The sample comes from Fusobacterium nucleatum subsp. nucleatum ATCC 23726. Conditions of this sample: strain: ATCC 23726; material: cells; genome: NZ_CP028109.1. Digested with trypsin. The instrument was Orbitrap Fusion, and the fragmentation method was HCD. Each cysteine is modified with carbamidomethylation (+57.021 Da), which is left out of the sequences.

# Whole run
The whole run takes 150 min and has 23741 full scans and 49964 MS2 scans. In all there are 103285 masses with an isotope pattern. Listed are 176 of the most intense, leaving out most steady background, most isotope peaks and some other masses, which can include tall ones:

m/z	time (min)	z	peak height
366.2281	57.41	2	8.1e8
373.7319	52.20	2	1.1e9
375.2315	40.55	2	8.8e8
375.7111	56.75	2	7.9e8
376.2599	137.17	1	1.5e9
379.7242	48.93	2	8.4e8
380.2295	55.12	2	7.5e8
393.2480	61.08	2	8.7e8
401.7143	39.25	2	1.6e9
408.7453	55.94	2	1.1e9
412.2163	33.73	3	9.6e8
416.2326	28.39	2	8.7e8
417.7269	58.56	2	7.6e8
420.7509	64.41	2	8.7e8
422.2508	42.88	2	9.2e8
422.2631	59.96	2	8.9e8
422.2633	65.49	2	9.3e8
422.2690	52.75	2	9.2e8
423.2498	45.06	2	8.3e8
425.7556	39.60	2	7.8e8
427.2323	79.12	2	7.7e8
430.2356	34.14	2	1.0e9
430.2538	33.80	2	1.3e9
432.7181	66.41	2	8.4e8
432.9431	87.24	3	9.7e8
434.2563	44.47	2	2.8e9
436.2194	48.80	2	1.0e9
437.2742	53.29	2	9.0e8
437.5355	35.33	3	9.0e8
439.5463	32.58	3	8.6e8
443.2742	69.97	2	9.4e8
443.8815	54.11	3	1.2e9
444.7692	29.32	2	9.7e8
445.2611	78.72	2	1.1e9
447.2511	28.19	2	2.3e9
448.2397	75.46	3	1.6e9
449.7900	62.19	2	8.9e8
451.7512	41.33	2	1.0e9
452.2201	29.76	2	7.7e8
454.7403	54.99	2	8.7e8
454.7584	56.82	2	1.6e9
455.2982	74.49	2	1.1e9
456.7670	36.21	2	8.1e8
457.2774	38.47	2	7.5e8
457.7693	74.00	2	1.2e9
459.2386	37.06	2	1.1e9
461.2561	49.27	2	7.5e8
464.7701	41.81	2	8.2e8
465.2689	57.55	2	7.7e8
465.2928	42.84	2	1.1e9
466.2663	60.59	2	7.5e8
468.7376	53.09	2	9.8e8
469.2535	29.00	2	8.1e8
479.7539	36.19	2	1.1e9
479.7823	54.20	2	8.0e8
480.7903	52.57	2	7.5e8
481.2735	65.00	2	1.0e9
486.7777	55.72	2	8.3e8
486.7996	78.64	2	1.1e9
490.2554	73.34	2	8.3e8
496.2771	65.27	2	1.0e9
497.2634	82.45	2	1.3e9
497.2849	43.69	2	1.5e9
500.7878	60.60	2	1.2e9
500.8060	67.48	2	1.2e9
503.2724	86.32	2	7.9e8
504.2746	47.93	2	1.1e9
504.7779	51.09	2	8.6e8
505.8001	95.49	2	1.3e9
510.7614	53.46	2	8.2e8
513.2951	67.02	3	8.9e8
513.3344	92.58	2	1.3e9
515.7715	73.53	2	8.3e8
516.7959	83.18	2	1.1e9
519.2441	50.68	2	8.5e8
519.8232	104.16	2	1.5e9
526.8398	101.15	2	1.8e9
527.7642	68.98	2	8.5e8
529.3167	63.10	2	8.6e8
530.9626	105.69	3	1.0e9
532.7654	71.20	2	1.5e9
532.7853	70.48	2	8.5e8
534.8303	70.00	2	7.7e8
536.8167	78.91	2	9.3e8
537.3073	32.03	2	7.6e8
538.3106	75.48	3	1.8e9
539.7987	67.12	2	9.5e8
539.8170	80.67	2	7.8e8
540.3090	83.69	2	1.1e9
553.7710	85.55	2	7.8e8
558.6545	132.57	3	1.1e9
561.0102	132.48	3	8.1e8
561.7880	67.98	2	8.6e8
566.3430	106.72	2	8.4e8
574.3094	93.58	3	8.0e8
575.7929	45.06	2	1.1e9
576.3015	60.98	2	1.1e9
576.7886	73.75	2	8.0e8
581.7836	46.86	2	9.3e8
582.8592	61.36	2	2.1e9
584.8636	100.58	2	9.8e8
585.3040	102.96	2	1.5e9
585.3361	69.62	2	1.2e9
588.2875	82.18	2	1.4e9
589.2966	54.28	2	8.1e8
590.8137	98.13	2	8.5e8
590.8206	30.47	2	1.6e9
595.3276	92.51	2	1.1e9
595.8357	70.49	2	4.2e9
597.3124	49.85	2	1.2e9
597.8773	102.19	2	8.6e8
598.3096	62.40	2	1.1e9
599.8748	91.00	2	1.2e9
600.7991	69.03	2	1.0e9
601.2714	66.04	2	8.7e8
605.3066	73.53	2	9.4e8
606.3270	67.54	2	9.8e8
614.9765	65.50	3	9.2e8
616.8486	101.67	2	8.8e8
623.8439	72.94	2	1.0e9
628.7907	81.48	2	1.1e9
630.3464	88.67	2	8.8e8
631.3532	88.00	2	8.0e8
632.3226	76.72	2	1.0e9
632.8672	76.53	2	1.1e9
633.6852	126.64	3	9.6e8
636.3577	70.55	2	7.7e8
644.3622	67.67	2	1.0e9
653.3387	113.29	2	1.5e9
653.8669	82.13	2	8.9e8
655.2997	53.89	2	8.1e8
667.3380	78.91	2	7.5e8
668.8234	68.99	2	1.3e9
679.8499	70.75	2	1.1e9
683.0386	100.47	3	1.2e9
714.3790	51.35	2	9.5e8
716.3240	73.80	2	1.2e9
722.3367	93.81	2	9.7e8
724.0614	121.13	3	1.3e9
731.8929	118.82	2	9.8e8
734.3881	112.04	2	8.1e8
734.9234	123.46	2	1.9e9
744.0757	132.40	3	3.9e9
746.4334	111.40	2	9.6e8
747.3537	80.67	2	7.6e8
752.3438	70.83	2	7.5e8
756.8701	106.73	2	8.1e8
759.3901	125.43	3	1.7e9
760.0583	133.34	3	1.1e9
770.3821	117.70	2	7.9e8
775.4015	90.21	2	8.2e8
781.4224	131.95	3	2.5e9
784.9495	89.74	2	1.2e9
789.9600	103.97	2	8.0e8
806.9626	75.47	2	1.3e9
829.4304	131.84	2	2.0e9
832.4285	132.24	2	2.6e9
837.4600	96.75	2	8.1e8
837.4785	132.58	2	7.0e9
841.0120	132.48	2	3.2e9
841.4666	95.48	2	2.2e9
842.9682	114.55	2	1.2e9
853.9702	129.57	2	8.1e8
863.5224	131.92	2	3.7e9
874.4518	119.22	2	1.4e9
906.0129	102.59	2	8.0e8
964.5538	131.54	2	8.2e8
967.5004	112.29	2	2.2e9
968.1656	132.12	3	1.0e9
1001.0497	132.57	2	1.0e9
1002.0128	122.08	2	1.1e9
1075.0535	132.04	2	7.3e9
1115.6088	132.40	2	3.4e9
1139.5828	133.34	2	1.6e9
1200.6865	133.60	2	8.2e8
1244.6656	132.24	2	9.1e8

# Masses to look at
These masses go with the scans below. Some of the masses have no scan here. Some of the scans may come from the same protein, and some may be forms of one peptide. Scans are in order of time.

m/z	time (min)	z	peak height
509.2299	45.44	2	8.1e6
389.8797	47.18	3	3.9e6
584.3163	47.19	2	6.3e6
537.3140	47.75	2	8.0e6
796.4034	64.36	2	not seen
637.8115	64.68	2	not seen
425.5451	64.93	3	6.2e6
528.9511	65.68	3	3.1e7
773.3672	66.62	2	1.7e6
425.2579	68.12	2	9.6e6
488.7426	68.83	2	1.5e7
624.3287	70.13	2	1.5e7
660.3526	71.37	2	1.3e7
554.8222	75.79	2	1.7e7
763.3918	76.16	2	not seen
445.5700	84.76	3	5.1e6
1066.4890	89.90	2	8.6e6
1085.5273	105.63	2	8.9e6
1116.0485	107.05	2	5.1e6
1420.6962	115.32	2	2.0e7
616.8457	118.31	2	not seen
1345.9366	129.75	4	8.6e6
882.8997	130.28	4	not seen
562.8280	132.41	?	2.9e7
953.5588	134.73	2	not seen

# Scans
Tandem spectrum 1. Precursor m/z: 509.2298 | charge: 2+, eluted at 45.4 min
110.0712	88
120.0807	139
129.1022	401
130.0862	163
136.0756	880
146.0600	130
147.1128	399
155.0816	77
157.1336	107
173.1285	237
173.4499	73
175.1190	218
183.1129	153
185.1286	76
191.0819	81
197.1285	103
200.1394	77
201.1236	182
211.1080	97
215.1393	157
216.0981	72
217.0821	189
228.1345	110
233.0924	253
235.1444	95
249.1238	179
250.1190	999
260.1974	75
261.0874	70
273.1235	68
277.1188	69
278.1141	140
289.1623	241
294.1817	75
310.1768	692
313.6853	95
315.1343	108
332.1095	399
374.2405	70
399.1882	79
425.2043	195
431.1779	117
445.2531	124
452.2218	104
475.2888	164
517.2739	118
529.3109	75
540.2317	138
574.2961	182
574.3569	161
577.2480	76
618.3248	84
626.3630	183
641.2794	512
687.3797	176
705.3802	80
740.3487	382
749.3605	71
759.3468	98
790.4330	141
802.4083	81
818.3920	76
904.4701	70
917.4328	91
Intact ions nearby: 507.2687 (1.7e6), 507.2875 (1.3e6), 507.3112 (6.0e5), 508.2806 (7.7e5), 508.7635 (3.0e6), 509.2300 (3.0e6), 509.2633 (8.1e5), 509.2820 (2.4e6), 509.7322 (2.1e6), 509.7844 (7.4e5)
Fragment ions: 147.1128 [y(1) +K], 310.1768 [y(2) +Y], 425.2043 [y(3) +D], 540.2317 [y(4) +D], 641.2794 [y(5) +T], 740.3487 [y(6) +V], 278.1141 [b(2) +NY], 129.1022 [y(1)-H2O], 130.0862 [y(1)-NH3], 261.0874 [b(2)-NH3], 250.1190 [a(2)], 173.1285 [int. VT-CO], 183.1129 [int. VT-H2O], 201.1236 [int. VT], 217.0821 [int. TD], 332.1095 [int. TDD], 431.1779 [int. VTDD], 136.0756 [immonium Y]
Proposed sequence: NYVTDDYK, 99%
Another precursor seems to contribute: LNSEVTNIK, charge 2, m/z 509.28; its peaks: 228.1345 [b(2)], 260.1974 [y(2)], 374.2405 [y(3)], 475.2888 [y(4)], 574.3569 [y(5)], 790.4330 [y(7)], 904.4701 [y(8)]

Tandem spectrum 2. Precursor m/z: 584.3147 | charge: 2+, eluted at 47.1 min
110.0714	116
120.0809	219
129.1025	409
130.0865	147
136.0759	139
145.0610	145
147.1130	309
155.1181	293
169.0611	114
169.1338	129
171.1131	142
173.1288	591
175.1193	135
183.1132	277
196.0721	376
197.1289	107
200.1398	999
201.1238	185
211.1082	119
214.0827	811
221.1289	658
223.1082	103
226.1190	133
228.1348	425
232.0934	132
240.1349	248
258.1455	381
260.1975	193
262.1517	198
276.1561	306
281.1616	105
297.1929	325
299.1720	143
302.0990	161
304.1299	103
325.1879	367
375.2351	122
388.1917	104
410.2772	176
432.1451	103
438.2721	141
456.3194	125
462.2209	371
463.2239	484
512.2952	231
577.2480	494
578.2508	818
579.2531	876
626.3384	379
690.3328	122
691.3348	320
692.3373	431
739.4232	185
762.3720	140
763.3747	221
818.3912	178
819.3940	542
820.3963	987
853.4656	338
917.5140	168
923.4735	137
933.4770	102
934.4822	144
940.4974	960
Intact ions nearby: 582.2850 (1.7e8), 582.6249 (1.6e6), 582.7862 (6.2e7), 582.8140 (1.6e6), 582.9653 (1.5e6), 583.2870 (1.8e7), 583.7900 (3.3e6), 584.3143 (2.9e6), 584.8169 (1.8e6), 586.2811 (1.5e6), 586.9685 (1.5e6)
Fragment ions: 175.1193 [y(1) +R], 262.1517 [y(2) +S], 375.2351 [y(3) +I], 512.2952 [y(4) +H], 626.3384 [y(5) +N], 739.4232 [y(6) +L], 853.4656 [y(7) +N], 940.4974 [y(8) +S], 228.1348 [b(2) +NL], 923.4735 [y(8)-NH3], 211.1082 [b(2)-NH3], 200.1398 [a(2)], 110.0714 [immonium H]
Proposed sequence: NLSNLNHISR, 99%

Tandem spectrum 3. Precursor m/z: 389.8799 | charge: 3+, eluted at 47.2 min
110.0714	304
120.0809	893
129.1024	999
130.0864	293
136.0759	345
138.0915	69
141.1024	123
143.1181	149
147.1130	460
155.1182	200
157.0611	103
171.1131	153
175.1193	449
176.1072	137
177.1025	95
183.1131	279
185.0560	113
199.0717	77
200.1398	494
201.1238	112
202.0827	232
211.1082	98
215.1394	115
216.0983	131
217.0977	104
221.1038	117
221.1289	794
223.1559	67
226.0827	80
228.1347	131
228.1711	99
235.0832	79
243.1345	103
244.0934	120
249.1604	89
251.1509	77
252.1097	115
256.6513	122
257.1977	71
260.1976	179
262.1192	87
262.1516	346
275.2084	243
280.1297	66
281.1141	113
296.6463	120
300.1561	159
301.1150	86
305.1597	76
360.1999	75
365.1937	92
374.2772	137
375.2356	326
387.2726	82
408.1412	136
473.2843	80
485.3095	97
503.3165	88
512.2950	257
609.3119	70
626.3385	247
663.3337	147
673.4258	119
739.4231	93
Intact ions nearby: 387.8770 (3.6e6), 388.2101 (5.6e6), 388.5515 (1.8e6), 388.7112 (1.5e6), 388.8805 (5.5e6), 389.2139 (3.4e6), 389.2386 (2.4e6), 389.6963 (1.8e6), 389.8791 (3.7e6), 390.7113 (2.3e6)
The same neutral mass as scan 2, in a different charge state and at about the same time. The peaks in common include that scan's b(2), y(1), y(2), y(3), y(4), y(5) and y(6).
Fragment ions: 175.1193 [y(1) +R], 262.1516 [y(2) +S], 375.2356 [y(3) +I], 512.2950 [y(4) +H], 256.6513 [y(4)²⁺], 626.3385 [y(5) +N], 739.4231 [y(6) +L], 228.1347 [b(2) +NL], 609.3119 [y(5)-NH3], 305.1597 [y(5)-NH3²⁺], 211.1082 [b(2)-NH3], 200.1398 [a(2)], 365.1937 [int. LNH], 110.0714 [immonium H]
Proposed sequence: NLSNLNHISR, 99%

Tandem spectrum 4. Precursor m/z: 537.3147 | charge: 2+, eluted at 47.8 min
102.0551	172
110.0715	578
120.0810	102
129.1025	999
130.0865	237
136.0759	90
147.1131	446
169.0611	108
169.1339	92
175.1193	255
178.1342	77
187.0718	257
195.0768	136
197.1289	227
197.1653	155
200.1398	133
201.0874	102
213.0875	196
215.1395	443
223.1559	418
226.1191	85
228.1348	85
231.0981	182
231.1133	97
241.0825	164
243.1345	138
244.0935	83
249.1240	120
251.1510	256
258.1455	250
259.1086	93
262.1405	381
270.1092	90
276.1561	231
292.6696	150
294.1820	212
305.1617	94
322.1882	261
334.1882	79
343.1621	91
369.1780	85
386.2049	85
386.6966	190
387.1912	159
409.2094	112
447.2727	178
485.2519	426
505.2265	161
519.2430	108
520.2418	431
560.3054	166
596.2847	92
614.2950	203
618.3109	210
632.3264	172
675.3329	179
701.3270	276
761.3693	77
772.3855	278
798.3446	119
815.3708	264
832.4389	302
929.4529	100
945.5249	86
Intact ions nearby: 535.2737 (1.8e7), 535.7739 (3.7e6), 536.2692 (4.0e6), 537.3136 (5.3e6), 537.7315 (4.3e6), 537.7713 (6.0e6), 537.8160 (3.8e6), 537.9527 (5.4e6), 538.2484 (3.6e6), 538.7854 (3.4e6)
Fragment ions: 147.1131 [y(1) +K], 276.1561 [y(2) +E], 505.2265 [y(4) +ND], 618.3109 [y(5) +L], 832.4389 [y(7) +TI], 945.5249 [y(8) +I], 129.1025 [y(1)-H2O], 130.0865 [y(1)-NH3], 258.1455 [y(2)-H2O], 102.0551 [immonium E]
Proposed sequence: KITILNDEK, 90%
Another precursor seems to contribute: EENSEYFR, charge 2, m/z 537.23; its peaks: 175.1193 [y(1)], 322.1882 [y(2)], 485.2519 [y(3)], 614.2950 [y(4)], 701.3270 [y(5)], 815.3708 [y(6)]

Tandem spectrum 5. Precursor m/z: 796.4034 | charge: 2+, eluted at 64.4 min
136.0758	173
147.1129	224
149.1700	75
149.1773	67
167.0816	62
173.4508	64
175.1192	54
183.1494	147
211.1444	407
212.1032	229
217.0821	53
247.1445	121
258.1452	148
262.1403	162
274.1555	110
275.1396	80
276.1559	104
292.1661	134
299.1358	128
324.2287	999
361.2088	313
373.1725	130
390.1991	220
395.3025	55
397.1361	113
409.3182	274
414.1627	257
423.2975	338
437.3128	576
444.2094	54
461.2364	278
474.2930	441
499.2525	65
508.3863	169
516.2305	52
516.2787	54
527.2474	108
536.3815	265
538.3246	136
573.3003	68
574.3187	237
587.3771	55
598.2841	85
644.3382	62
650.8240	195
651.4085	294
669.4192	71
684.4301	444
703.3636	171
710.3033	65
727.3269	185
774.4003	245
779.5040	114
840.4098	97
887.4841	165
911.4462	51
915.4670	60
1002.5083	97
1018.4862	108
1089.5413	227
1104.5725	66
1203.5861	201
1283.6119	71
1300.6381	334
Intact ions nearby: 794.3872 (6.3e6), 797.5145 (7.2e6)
Fragment ions: 147.1129 [y(1) +K], 276.1559 [y(2) +E], 390.1991 [y(3) +N], 461.2364 [y(4) +A], 574.3187 [y(5) +I], 703.3636 [y(6) +E], 774.4003 [y(7) +A], 887.4841 [y(8) +L], 1002.5083 [y(9) +D], 1089.5413 [y(10) +S], 1203.5861 [y(11) +N], 1300.6381 [y(12) +P], 650.8240 [y(12)²⁺], 292.1661 [b(2) +KY], 1018.4862 [b(9)], 258.1452 [y(2)-H2O], 373.1725 [y(3)-NH3], 444.2094 [y(4)-NH3], 1283.6119 [y(12)-NH3], 274.1555 [b(2)-H2O], 275.1396 [b(2)-NH3], 299.1358 [int. PNS], 414.1627 [int. PNSD], 527.2474 [int. PNSDL], 598.2841 [int. PNSDLA], 136.0758 [immonium Y]
Proposed sequence: KYPNSDLAEIANEK, 99%

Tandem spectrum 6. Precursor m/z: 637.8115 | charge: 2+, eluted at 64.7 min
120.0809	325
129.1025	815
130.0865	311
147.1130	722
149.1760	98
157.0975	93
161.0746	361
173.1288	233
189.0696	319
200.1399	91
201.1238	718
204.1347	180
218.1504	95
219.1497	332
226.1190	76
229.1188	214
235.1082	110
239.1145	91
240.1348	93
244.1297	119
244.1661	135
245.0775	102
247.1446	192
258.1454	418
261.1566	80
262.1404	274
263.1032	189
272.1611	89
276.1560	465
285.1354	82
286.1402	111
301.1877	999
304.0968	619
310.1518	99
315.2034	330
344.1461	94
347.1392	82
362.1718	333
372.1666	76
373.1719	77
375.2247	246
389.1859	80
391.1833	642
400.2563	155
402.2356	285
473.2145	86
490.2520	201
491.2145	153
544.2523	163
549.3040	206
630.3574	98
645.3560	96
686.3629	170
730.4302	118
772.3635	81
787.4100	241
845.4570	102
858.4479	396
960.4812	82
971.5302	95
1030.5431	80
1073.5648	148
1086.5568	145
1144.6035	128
Fragment ions: 147.1130 [y(1) +K], 218.1504 [y(2) +A], 315.2034 [y(3) +P], 402.2356 [y(4) +S], 549.3040 [y(5) +F], 686.3629 [y(6) +H], 787.4100 [y(7) +T], 858.4479 [y(8) +A], 971.5302 [y(9) +I], 1086.5568 [y(10) +D], 189.0696 [b(2) +GM], 304.0968 [b(3) +D], 129.1025 [y(1)-H2O], 130.0865 [y(1)-NH3], 200.1399 [y(2)-H2O], 201.1238 [y(2)-NH3], 161.0746 [a(2)], 310.1518 [int. ATH], 372.1666 [int. HFS], 473.2145 [int. THFS], 120.0809 [immonium F]
Proposed sequence: GMDIATHFSPAK, 99%

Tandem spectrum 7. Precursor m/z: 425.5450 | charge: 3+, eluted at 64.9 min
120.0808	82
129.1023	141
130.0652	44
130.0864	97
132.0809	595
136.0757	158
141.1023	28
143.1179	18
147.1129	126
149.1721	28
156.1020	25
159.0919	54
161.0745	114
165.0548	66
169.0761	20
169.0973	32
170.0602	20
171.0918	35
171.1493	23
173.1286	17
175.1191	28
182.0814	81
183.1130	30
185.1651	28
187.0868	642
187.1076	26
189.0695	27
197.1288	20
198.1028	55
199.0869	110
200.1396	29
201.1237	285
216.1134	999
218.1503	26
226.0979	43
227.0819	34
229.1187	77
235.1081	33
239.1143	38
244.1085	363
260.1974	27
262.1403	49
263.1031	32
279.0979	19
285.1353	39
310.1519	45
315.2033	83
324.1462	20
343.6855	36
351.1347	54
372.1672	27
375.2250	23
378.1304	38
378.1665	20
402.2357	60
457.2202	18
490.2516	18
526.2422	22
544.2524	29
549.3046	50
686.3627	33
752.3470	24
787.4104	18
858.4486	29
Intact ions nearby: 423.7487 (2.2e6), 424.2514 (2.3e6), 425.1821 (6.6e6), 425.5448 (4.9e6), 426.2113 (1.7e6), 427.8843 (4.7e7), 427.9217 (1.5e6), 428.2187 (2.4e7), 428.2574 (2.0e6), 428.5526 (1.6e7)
The same neutral mass as scan 6, at another charge and at about the same time. The peaks in common include that scan's y(1), y(2), y(3), y(4), y(5), y(6), y(7) and y(8).
Fragment ions: 147.1129 [y(1) +K], 218.1503 [y(2) +A], 315.2033 [y(3) +P], 402.2357 [y(4) +S], 549.3046 [y(5) +F], 686.3627 [y(6) +H], 343.6855 [y(6)²⁺], 787.4104 [y(7) +T], 858.4486 [y(8) +A], 189.0695 [b(2) +GM], 129.1023 [y(1)-H2O], 130.0864 [y(1)-NH3], 200.1396 [y(2)-H2O], 201.1237 [y(2)-NH3], 161.0745 [a(2)], 120.0808 [immonium F]
Proposed sequence: GMDIATHFSPAK, 99%

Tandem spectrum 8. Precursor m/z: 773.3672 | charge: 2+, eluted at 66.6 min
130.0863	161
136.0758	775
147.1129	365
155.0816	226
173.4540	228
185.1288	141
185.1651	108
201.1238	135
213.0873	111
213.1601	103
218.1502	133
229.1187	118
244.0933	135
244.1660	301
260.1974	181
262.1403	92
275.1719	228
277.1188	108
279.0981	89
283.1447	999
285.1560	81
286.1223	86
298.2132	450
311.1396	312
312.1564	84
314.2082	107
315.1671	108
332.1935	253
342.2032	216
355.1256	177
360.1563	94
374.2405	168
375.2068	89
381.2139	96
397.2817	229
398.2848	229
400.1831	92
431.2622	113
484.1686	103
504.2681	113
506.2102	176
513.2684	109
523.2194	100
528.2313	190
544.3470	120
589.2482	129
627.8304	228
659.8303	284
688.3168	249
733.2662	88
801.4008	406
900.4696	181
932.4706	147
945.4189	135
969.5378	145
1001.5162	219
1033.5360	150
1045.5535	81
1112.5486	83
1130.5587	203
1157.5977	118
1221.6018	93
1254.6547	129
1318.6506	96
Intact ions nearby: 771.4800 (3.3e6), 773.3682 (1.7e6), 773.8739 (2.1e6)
Fragment ions: 147.1129 [y(1) +K], 260.1974 [y(2) +I], 504.2681 [y(4) +DE], 932.4706 [y(8)], 1045.5535 [y(9) +L], 130.0863 [y(1)-NH3], 801.4008 [y(7)-NH3], 355.1256 [b(3)-NH3], 484.1686 [b(4)-NH3]
Proposed sequence: QENELNNSIDEIK, 75%

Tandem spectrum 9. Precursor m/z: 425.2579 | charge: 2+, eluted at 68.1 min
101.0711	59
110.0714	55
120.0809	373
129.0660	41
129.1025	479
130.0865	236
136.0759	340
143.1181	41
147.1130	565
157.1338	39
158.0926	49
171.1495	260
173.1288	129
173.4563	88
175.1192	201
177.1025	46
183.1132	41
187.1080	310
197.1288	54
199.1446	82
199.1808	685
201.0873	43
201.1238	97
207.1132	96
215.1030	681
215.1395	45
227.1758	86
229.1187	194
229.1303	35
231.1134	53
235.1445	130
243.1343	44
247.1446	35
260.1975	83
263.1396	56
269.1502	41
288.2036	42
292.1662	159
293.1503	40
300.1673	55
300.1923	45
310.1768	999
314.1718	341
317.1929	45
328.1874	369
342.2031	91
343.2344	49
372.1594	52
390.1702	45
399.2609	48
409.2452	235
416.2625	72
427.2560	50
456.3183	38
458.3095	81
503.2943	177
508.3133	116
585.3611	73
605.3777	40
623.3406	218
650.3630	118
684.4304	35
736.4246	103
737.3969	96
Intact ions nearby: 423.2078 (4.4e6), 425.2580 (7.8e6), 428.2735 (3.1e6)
Fragment ions: 147.1130 [y(1) +K], 310.1768 [y(2) +Y], 409.2452 [y(3) +V], 508.3133 [y(4) +V], 623.3406 [y(5) +D], 736.4246 [y(6) +L], 227.1758 [b(2) +LL], 342.2031 [b(3) +D], 129.1025 [y(1)-H2O], 130.0865 [y(1)-NH3], 292.1662 [y(2)-H2O], 293.1503 [y(2)-NH3], 199.1808 [a(2)], 314.1718 [int. DVV], 328.1874 [int. LDV], 427.2560 [int. LDVV], 136.0759 [immonium Y]
Proposed sequence: LLDVVYK, 99%

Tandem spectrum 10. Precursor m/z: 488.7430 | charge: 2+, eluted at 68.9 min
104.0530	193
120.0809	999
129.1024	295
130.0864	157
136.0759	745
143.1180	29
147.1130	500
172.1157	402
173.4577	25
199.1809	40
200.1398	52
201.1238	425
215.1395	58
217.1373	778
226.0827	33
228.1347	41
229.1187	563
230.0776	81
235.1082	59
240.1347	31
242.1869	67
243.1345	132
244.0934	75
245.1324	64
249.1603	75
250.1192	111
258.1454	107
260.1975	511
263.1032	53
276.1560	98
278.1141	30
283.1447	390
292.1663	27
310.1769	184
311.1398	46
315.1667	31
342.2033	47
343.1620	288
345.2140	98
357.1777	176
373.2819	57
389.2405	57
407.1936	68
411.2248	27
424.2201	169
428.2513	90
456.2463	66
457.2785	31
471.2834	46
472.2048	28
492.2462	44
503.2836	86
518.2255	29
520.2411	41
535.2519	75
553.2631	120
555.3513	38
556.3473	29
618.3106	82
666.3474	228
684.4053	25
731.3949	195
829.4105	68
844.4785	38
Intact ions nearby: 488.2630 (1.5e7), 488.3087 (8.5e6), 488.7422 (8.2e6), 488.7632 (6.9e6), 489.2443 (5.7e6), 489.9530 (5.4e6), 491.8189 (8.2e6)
Fragment ions: 147.1130 [y(1) +K], 310.1769 [y(2) +Y], 666.3474 [y(5) +LEN], 829.4105 [y(6) +Y], 311.1398 [b(2) +FY], 424.2201 [b(3) +L], 553.2631 [b(4) +E], 129.1024 [y(1)-H2O], 130.0864 [y(1)-NH3], 292.1663 [y(2)-H2O], 407.1936 [y(3)-NH3], 535.2519 [b(4)-H2O], 283.1447 [a(2)], 357.1777 [int. LEN], 520.2411 [int. YLEN], 120.0809 [immonium F], 136.0759 [immonium Y]
Proposed sequence: FYLENYK, 95%
Another precursor seems to contribute: MILDNIEK, charge 2, m/z 488.26; its peaks: 245.1324 [b(2)], 276.1560 [y(2)], 389.2405 [y(3)], 503.2836 [y(4)], 618.3106 [y(5)], 731.3949 [y(6)], 844.4785 [y(7)]

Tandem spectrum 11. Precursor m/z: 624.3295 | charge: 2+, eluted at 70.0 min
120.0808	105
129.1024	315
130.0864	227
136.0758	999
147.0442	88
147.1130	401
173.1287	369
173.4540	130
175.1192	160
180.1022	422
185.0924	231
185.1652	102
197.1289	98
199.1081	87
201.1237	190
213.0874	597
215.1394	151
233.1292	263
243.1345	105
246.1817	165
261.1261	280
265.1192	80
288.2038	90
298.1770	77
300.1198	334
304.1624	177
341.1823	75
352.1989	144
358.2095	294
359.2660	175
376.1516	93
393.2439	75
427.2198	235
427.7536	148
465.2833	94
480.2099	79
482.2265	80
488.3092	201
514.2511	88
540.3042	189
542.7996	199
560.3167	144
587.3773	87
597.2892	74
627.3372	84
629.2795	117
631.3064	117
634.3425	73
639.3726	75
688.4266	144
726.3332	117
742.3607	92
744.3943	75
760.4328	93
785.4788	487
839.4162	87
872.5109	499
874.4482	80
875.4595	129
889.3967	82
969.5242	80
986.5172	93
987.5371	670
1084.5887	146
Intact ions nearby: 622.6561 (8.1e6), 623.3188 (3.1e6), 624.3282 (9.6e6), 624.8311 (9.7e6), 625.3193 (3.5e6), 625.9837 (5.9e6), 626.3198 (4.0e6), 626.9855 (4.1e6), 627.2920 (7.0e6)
Fragment ions: 147.1130 [y(1) +K], 246.1817 [y(2) +V], 359.2660 [y(3) +L], 488.3092 [y(4) +E], 587.3773 [y(5) +V], 688.4266 [y(6) +T], 785.4788 [y(7) +P], 393.2439 [y(7)²⁺], 872.5109 [y(8) +S], 987.5371 [y(9) +D], 1084.5887 [y(10) +P], 542.7996 [y(10)²⁺], 261.1261 [b(2) +YP], 376.1516 [b(3) +D], 889.3967 [b(8)], 129.1024 [y(1)-H2O], 130.0864 [y(1)-NH3], 427.7536 [y(8)-H2O²⁺], 969.5242 [y(9)-H2O], 233.1292 [a(2)], 173.1287 [int. TV-CO], 185.0924 [int. SP], 199.1081 [int. PT], 201.1237 [int. TV], 213.0874 [int. PD], 215.1394 [int. EL-CO], 243.1345 [int. EL], 298.1770 [int. PTV], 300.1198 [int. PDS], 427.2198 [int. PTVE], 540.3042 [int. PTVEL], 597.2892 [int. PDSPTV], 639.3726 [int. PTVELV], 136.0758 [immonium Y]
Proposed sequence: YPDSPTVELVK, 99%
Another precursor seems to contribute: IM[Oxidation]LELDGTPNK, charge 2, m/z 623.82; its peaks: 358.2095 [y(3)], 631.3064 [y(6)], 744.3943 [y(7)], 986.5172 [y(9)]

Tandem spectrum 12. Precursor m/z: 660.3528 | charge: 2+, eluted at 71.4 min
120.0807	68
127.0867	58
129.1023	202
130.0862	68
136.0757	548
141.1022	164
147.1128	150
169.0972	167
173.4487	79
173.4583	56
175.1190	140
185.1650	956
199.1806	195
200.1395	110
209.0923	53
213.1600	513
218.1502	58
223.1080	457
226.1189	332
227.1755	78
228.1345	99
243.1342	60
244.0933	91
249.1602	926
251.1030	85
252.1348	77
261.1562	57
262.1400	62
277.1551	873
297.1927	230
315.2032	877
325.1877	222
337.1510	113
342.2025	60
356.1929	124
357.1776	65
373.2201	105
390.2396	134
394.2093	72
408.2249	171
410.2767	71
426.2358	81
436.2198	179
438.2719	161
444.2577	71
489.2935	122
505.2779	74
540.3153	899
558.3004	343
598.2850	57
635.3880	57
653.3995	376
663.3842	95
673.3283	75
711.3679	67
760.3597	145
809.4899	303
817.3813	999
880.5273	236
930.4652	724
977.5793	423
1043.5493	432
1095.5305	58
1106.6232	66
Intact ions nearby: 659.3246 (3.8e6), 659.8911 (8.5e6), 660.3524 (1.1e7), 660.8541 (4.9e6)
Fragment ions: 175.1190 [y(1) +R], 373.2201 [y(3) +PT], 444.2577 [y(4) +A], 558.3004 [y(5) +N], 673.3283 [y(6) +D], 760.3597 [y(7) +S], 817.3813 [y(8) +G], 930.4652 [y(9) +L], 1043.5493 [y(10) +I], 277.1551 [b(2) +IY], 390.2396 [b(3) +I], 356.1929 [y(3)-NH3], 249.1602 [a(2)], 136.0757 [immonium Y]
Proposed sequence: IYILGSDNAPTR, 99%
Another precursor seems to contribute: VIEPAGVLPQPAK, charge 2, m/z 659.89; its peaks: 147.1128 [y(1)], 213.1600 [b(2)], 218.1502 [y(2)], 315.2032 [y(3)], 342.2025 [b(3)], 540.3153 [y(5)], 653.3995 [y(6)], 809.4899 [y(8)], 880.5273 [y(9)], 977.5793 [y(10)], 1106.6232 [y(11)]

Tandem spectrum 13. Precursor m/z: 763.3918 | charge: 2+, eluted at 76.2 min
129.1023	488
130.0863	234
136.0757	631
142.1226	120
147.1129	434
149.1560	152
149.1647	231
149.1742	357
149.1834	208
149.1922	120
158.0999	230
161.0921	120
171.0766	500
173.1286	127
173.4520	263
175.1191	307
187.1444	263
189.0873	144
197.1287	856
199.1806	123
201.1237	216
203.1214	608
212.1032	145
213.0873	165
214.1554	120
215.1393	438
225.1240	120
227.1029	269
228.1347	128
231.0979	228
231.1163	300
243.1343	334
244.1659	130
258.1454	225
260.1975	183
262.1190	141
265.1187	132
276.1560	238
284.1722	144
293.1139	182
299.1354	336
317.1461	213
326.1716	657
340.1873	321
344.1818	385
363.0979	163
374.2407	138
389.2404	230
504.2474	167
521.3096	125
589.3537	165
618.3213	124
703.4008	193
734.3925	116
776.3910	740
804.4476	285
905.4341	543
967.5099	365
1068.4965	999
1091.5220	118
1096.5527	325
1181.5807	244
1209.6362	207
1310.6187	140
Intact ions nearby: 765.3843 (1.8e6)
Fragment ions: 147.1129 [y(1) +K], 276.1560 [y(2) +E], 389.2404 [y(3) +L], 589.3537 [y(5) +SL], 703.4008 [y(6) +N], 804.4476 [y(7) +T], 967.5099 [y(8) +Y], 1096.5527 [y(9) +E], 1209.6362 [y(10) +L], 189.0873 [b(2) +ST], 317.1461 [b(3) +Q], 129.1023 [y(1)-H2O], 130.0863 [y(1)-NH3], 258.1454 [y(2)-H2O], 171.0766 [b(2)-H2O], 299.1354 [b(3)-H2O], 161.0921 [a(2)], 136.0757 [immonium Y]
Proposed sequence: STQLEYTNSLLEK, 99%

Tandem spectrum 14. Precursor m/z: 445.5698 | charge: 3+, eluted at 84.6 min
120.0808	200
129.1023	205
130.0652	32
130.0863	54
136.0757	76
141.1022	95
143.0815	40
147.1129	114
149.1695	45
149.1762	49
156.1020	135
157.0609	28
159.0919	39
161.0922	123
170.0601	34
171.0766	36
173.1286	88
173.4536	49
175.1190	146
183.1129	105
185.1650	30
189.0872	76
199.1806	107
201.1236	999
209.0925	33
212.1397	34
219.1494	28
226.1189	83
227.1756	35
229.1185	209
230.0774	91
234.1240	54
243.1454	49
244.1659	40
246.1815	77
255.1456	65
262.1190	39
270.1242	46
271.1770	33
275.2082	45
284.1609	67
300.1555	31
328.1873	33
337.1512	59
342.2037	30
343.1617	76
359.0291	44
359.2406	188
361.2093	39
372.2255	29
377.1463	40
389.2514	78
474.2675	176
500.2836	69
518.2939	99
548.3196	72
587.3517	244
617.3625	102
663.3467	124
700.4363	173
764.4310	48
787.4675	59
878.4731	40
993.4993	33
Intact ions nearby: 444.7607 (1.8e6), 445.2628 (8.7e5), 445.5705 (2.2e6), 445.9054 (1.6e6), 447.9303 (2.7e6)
Fragment ions: 147.1129 [y(1) +K], 275.2082 [y(2) +K], 389.2514 [y(3) +N], 518.2939 [y(4) +E], 617.3625 [y(5) +V], 764.4310 [y(6) +F], 878.4731 [y(7) +N], 993.4993 [y(8) +D], 229.1185 [b(2) +DI], 342.2037 [b(3) +L], 129.1023 [y(1)-H2O], 130.0863 [y(1)-NH3], 372.2255 [y(3)-NH3], 500.2836 [y(4)-H2O], 201.1236 [a(2)], 343.1617 [int. LDN], 377.1463 [int. DNF], 120.0808 [immonium F]
Proposed sequence: DILDNFVENKK, 99%
Another precursor seems to contribute: TSLLDAIR, charge 2, m/z 444.76; its peaks: 175.1190 [y(1)], 189.0872 [b(2)], 359.2406 [y(3)], 474.2675 [y(4)], 587.3517 [y(5)], 700.4363 [y(6)], 787.4675 [y(7)]

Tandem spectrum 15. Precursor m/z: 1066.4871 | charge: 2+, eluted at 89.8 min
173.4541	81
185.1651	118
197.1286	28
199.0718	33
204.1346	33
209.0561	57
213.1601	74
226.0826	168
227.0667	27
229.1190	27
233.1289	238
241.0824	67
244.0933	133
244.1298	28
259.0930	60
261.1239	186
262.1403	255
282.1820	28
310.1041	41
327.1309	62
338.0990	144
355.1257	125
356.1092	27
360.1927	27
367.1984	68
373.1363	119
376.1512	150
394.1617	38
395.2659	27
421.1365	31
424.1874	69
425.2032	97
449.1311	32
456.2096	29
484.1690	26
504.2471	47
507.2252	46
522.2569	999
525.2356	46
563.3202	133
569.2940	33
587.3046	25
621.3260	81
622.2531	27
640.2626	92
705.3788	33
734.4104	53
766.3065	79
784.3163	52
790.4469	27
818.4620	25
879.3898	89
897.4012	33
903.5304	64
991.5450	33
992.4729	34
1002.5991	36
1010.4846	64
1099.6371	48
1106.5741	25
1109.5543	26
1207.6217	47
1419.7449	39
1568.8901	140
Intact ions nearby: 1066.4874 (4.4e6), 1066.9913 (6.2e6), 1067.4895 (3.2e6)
Fragment ions: 262.1403 [y(2) +DK], 425.2032 [y(3) +Y], 522.2569 [y(4) +P], 621.3260 [y(5) +V], 734.4104 [y(6) +L], 991.5450 [y(9) +GSI], 1106.5741 [y(10) +D], 1207.6217 [y(11) +T], 244.0933 [b(2) +EN], 373.1363 [b(3) +E], 244.1298 [y(2)-H2O], 504.2471 [y(4)-H2O], 226.0826 [b(2)-H2O], 227.0667 [b(2)-NH3], 355.1257 [b(3)-H2O], 356.1092 [b(3)-NH3], 484.1690 [b(4)-H2O], 185.1651 [int. LV-CO], 197.1286 [int. VP], 213.1601 [int. LV], 233.1289 [int. PY-CO], 241.0824 [int. EE-H2O], 259.0930 [int. EE], 261.1239 [int. PY], 360.1927 [int. VPY], 376.1512 [int. PYD], 424.1874 [int. PYY], 525.2356 [int. PYYT], 640.2626 [int. PYYTD]
Proposed sequence: ENEEPYYTDGSILVPYDK, 99%

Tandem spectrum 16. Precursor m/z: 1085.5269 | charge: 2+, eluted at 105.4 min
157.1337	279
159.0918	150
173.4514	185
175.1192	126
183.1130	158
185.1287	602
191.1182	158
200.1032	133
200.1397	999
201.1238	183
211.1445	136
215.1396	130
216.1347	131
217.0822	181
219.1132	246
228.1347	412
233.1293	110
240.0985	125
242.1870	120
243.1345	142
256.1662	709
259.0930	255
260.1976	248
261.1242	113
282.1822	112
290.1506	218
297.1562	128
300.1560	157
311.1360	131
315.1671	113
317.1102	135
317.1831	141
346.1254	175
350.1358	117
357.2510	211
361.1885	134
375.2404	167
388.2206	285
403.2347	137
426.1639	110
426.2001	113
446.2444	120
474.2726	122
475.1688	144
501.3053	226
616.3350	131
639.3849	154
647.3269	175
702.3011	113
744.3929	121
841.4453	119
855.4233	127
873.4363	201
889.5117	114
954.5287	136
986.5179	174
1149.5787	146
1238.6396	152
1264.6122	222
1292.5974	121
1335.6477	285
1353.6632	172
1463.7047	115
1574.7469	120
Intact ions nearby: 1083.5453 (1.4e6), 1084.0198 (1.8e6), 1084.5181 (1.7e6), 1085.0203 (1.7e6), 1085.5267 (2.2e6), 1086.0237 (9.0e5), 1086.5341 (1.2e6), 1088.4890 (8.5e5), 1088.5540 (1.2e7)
Fragment ions: no ion series assigned
Proposed sequence: unassigned

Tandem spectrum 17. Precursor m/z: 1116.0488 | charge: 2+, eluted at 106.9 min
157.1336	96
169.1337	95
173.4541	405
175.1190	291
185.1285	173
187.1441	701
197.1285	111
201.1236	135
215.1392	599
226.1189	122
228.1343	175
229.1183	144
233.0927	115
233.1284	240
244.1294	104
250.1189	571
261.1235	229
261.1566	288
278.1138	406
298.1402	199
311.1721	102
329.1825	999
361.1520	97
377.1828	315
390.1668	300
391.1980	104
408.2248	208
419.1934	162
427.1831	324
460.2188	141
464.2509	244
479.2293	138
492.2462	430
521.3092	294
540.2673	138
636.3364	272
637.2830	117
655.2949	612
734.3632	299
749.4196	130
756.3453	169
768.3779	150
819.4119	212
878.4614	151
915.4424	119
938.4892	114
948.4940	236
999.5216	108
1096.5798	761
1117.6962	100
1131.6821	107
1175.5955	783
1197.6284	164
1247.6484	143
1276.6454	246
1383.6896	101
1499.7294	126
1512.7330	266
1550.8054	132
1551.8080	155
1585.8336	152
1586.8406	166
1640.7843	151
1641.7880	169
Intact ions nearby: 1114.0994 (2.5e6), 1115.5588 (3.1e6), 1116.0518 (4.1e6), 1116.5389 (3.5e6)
Fragment ions: 261.1566 [y(2) +NK], 408.2248 [y(3) +F], 521.3092 [y(4) +L], 636.3364 [y(5) +D], 749.4196 [y(6) +L], 878.4614 [y(7) +E], 1175.5955 [y(10) +PAE], 1276.6454 [y(11) +T], 1640.7843 [y(14) +SNY], 215.1392 [b(2) +TI], 329.1825 [b(3) +N], 492.2462 [b(4) +Y], 244.1294 [y(2)-NH3], 391.1980 [y(3)-NH3], 768.3779 [y(13)-H2O²⁺], 197.1285 [b(2)-H2O], 311.1721 [b(3)-H2O], 187.1441 [a(2)], 464.2509 [a(4)], 298.1402 [int. PAE], 377.1828 [int. NYV], 427.1831 [int. PAEE], 540.2673 [int. PAEEL], 655.2949 [int. PAEELD], 1641.7880 [y(14) 13C]
Proposed sequence: TINYVSNYTPAEELDLFNK, 99%

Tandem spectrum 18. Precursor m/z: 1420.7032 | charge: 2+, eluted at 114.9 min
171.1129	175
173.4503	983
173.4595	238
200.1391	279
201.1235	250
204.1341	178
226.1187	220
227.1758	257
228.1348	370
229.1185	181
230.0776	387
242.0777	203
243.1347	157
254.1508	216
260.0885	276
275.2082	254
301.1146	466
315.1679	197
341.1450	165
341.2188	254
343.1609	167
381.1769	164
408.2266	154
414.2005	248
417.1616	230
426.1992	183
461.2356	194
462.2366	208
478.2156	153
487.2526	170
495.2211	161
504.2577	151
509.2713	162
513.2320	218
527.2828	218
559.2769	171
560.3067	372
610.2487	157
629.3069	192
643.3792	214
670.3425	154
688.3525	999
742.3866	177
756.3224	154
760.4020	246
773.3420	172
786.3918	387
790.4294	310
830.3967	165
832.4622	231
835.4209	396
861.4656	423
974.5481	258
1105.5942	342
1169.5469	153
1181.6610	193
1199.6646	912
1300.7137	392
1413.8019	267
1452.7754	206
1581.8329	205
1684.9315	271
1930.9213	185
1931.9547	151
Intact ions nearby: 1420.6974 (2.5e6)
Fragment ions: no ion series assigned
Proposed sequence: no peptide assigned

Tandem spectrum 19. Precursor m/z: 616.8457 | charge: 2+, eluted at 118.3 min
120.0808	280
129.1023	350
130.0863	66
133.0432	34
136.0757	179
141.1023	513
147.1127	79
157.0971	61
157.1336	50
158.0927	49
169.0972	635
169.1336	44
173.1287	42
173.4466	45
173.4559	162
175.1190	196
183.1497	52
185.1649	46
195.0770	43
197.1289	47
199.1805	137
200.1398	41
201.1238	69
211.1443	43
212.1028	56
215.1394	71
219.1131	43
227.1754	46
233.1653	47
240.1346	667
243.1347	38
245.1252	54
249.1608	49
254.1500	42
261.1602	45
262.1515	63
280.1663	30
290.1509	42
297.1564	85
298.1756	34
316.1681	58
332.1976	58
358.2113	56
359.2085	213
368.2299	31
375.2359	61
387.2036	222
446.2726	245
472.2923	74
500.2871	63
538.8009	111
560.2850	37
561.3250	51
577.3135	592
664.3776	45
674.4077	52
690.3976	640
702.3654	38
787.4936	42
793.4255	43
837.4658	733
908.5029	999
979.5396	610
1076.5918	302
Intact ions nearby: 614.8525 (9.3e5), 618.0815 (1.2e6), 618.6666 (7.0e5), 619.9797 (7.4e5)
Fragment ions: 175.1190 [y(1) +R], 262.1515 [y(2) +S], 375.2359 [y(3) +L], 446.2726 [y(4) +A], 577.3135 [y(5) +M], 690.3976 [y(6) +L], 837.4658 [y(7) +F], 908.5029 [y(8) +A], 979.5396 [y(9) +A], 1076.5918 [y(10) +P], 538.8009 [y(10)²⁺], 157.0971 [b(2) +GV], 254.1500 [b(3) +P], 158.0927 [y(1)-NH3], 245.1252 [y(2)-NH3], 358.2113 [y(3)-NH3], 560.2850 [y(5)-NH3], 129.1023 [a(2)], 141.1023 [int. PA-CO], 169.0972 [int. PA], 169.1336 [int. VP-CO], 173.1287 [int. LS-CO], 197.1289 [int. VP], 201.1238 [int. LS], 219.1131 [int. AF], 233.1653 [int. FL-CO], 240.1346 [int. PAA], 261.1602 [int. FL], 290.1509 [int. AAF], 316.1681 [int. LMA], 332.1976 [int. AFL], 387.2036 [int. PAAF], 500.2871 [int. PAAFL], 120.0808 [immonium F]
Proposed sequence: GVPAAFLMALSR, 99%

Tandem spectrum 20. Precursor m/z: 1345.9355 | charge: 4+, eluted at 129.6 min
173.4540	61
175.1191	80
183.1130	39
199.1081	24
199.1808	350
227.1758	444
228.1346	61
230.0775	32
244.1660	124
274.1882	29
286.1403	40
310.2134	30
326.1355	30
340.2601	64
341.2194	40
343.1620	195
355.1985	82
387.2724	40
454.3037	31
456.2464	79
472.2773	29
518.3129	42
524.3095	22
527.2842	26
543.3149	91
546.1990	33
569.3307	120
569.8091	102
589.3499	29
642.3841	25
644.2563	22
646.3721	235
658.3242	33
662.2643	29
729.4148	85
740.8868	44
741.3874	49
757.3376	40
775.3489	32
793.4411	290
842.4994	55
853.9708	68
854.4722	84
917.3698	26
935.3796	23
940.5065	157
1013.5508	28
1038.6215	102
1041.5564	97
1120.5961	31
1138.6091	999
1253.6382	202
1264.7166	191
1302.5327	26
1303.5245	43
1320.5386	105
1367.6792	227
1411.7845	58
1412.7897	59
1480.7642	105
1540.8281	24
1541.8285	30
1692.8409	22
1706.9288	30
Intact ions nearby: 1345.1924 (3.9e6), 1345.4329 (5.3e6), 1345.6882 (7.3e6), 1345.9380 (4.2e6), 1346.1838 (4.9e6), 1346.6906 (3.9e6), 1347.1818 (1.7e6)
Fragment ions: no ion series assigned
Proposed sequence: no confident match

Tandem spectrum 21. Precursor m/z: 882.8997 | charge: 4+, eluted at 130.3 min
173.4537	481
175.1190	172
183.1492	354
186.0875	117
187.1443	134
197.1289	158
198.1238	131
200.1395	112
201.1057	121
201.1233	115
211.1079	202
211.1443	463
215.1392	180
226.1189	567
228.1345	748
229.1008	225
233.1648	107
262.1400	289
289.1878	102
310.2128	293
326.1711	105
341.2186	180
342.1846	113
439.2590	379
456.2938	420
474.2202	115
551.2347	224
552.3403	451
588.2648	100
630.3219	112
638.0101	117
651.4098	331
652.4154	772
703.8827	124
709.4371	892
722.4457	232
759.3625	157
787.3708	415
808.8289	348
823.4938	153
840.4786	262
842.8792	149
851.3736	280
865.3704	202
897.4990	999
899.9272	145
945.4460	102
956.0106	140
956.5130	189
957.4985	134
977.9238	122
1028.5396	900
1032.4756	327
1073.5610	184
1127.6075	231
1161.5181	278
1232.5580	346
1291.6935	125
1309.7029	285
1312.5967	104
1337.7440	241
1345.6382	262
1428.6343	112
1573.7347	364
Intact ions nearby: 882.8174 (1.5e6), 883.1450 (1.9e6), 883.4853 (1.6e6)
Fragment ions: no ion series assigned
Proposed sequence: no peptide assigned

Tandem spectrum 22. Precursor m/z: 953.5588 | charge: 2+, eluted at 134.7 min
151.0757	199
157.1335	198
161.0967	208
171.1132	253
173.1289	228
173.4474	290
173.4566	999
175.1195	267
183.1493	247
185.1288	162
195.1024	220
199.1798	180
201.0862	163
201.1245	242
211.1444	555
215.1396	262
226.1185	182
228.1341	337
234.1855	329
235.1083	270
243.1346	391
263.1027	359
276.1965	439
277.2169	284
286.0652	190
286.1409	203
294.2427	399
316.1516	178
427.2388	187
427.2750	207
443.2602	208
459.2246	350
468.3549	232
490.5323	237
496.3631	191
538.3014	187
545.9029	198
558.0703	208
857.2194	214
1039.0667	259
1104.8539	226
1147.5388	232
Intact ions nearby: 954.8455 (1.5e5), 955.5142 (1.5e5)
Fragment ions: no ion series assigned
Proposed sequence: no confident match

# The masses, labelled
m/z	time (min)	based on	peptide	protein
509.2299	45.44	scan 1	NYVTDDYK	Tetratricopeptide repeat protein (D5RDN7)
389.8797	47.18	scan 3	NLSNLNHISR	rsbU
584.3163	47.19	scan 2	NLSNLNHISR	rsbU
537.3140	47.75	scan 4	KITILNDEK	rsbU
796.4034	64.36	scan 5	KYPNSDLAEIANEK	Tetratricopeptide repeat protein (D5RDN7)
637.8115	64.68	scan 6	GMDIATHFSPAK	rsbU
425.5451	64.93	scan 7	GMDIATHFSPAK	rsbU
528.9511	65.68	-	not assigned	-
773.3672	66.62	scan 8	QENELNNSIDEIK (uncertain)	rsbU, if the peptide is right
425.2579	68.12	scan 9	LLDVVYK	rsbU
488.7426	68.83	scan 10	FYLENYK	Tetratricopeptide repeat protein (D5RDN7)
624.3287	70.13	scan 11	YPDSPTVELVK	Tetratricopeptide repeat protein (D5RDN7)
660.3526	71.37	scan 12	IYILGSDNAPTR	Tetratricopeptide repeat protein (D5RDN7)
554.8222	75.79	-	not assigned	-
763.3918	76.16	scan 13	STQLEYTNSLLEK	rsbU
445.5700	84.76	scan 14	DILDNFVENKK	Tetratricopeptide repeat protein (D5RDN7)
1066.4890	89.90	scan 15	ENEEPYYTDGSILVPYDK	Tetratricopeptide repeat protein (D5RDN7)
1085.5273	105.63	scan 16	not assigned	-
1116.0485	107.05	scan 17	TINYVSNYTPAEELDLFNK	rsbU
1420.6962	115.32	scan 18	not assigned	-
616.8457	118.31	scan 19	GVPAAFLMALSR	rsbU
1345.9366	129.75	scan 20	not assigned	-
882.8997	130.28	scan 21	not assigned	-
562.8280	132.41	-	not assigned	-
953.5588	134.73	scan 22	not assigned	-

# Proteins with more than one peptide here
- Scans 1, 5, 10, 11, 12, 14 and 15: 7 peptides of Tetratricopeptide repeat protein (HMPREF0397_1322, D5RDN7). These scans cover residues 41-51, 145-152, 161-178, 192-205, 212-223 and 250-267 of its 539 residues.
- Scans 2, 3, 4, 6, 7, 9, 13, 17 and 19: 7 peptides of Stage II sporulation protein E (rsbU, D5RCK9). These scans cover residues 96-108, 112-121, 199-207, 290-301, 328-339, 344-362 and 462-468 of its 507 residues. Scan 8 may belong here too.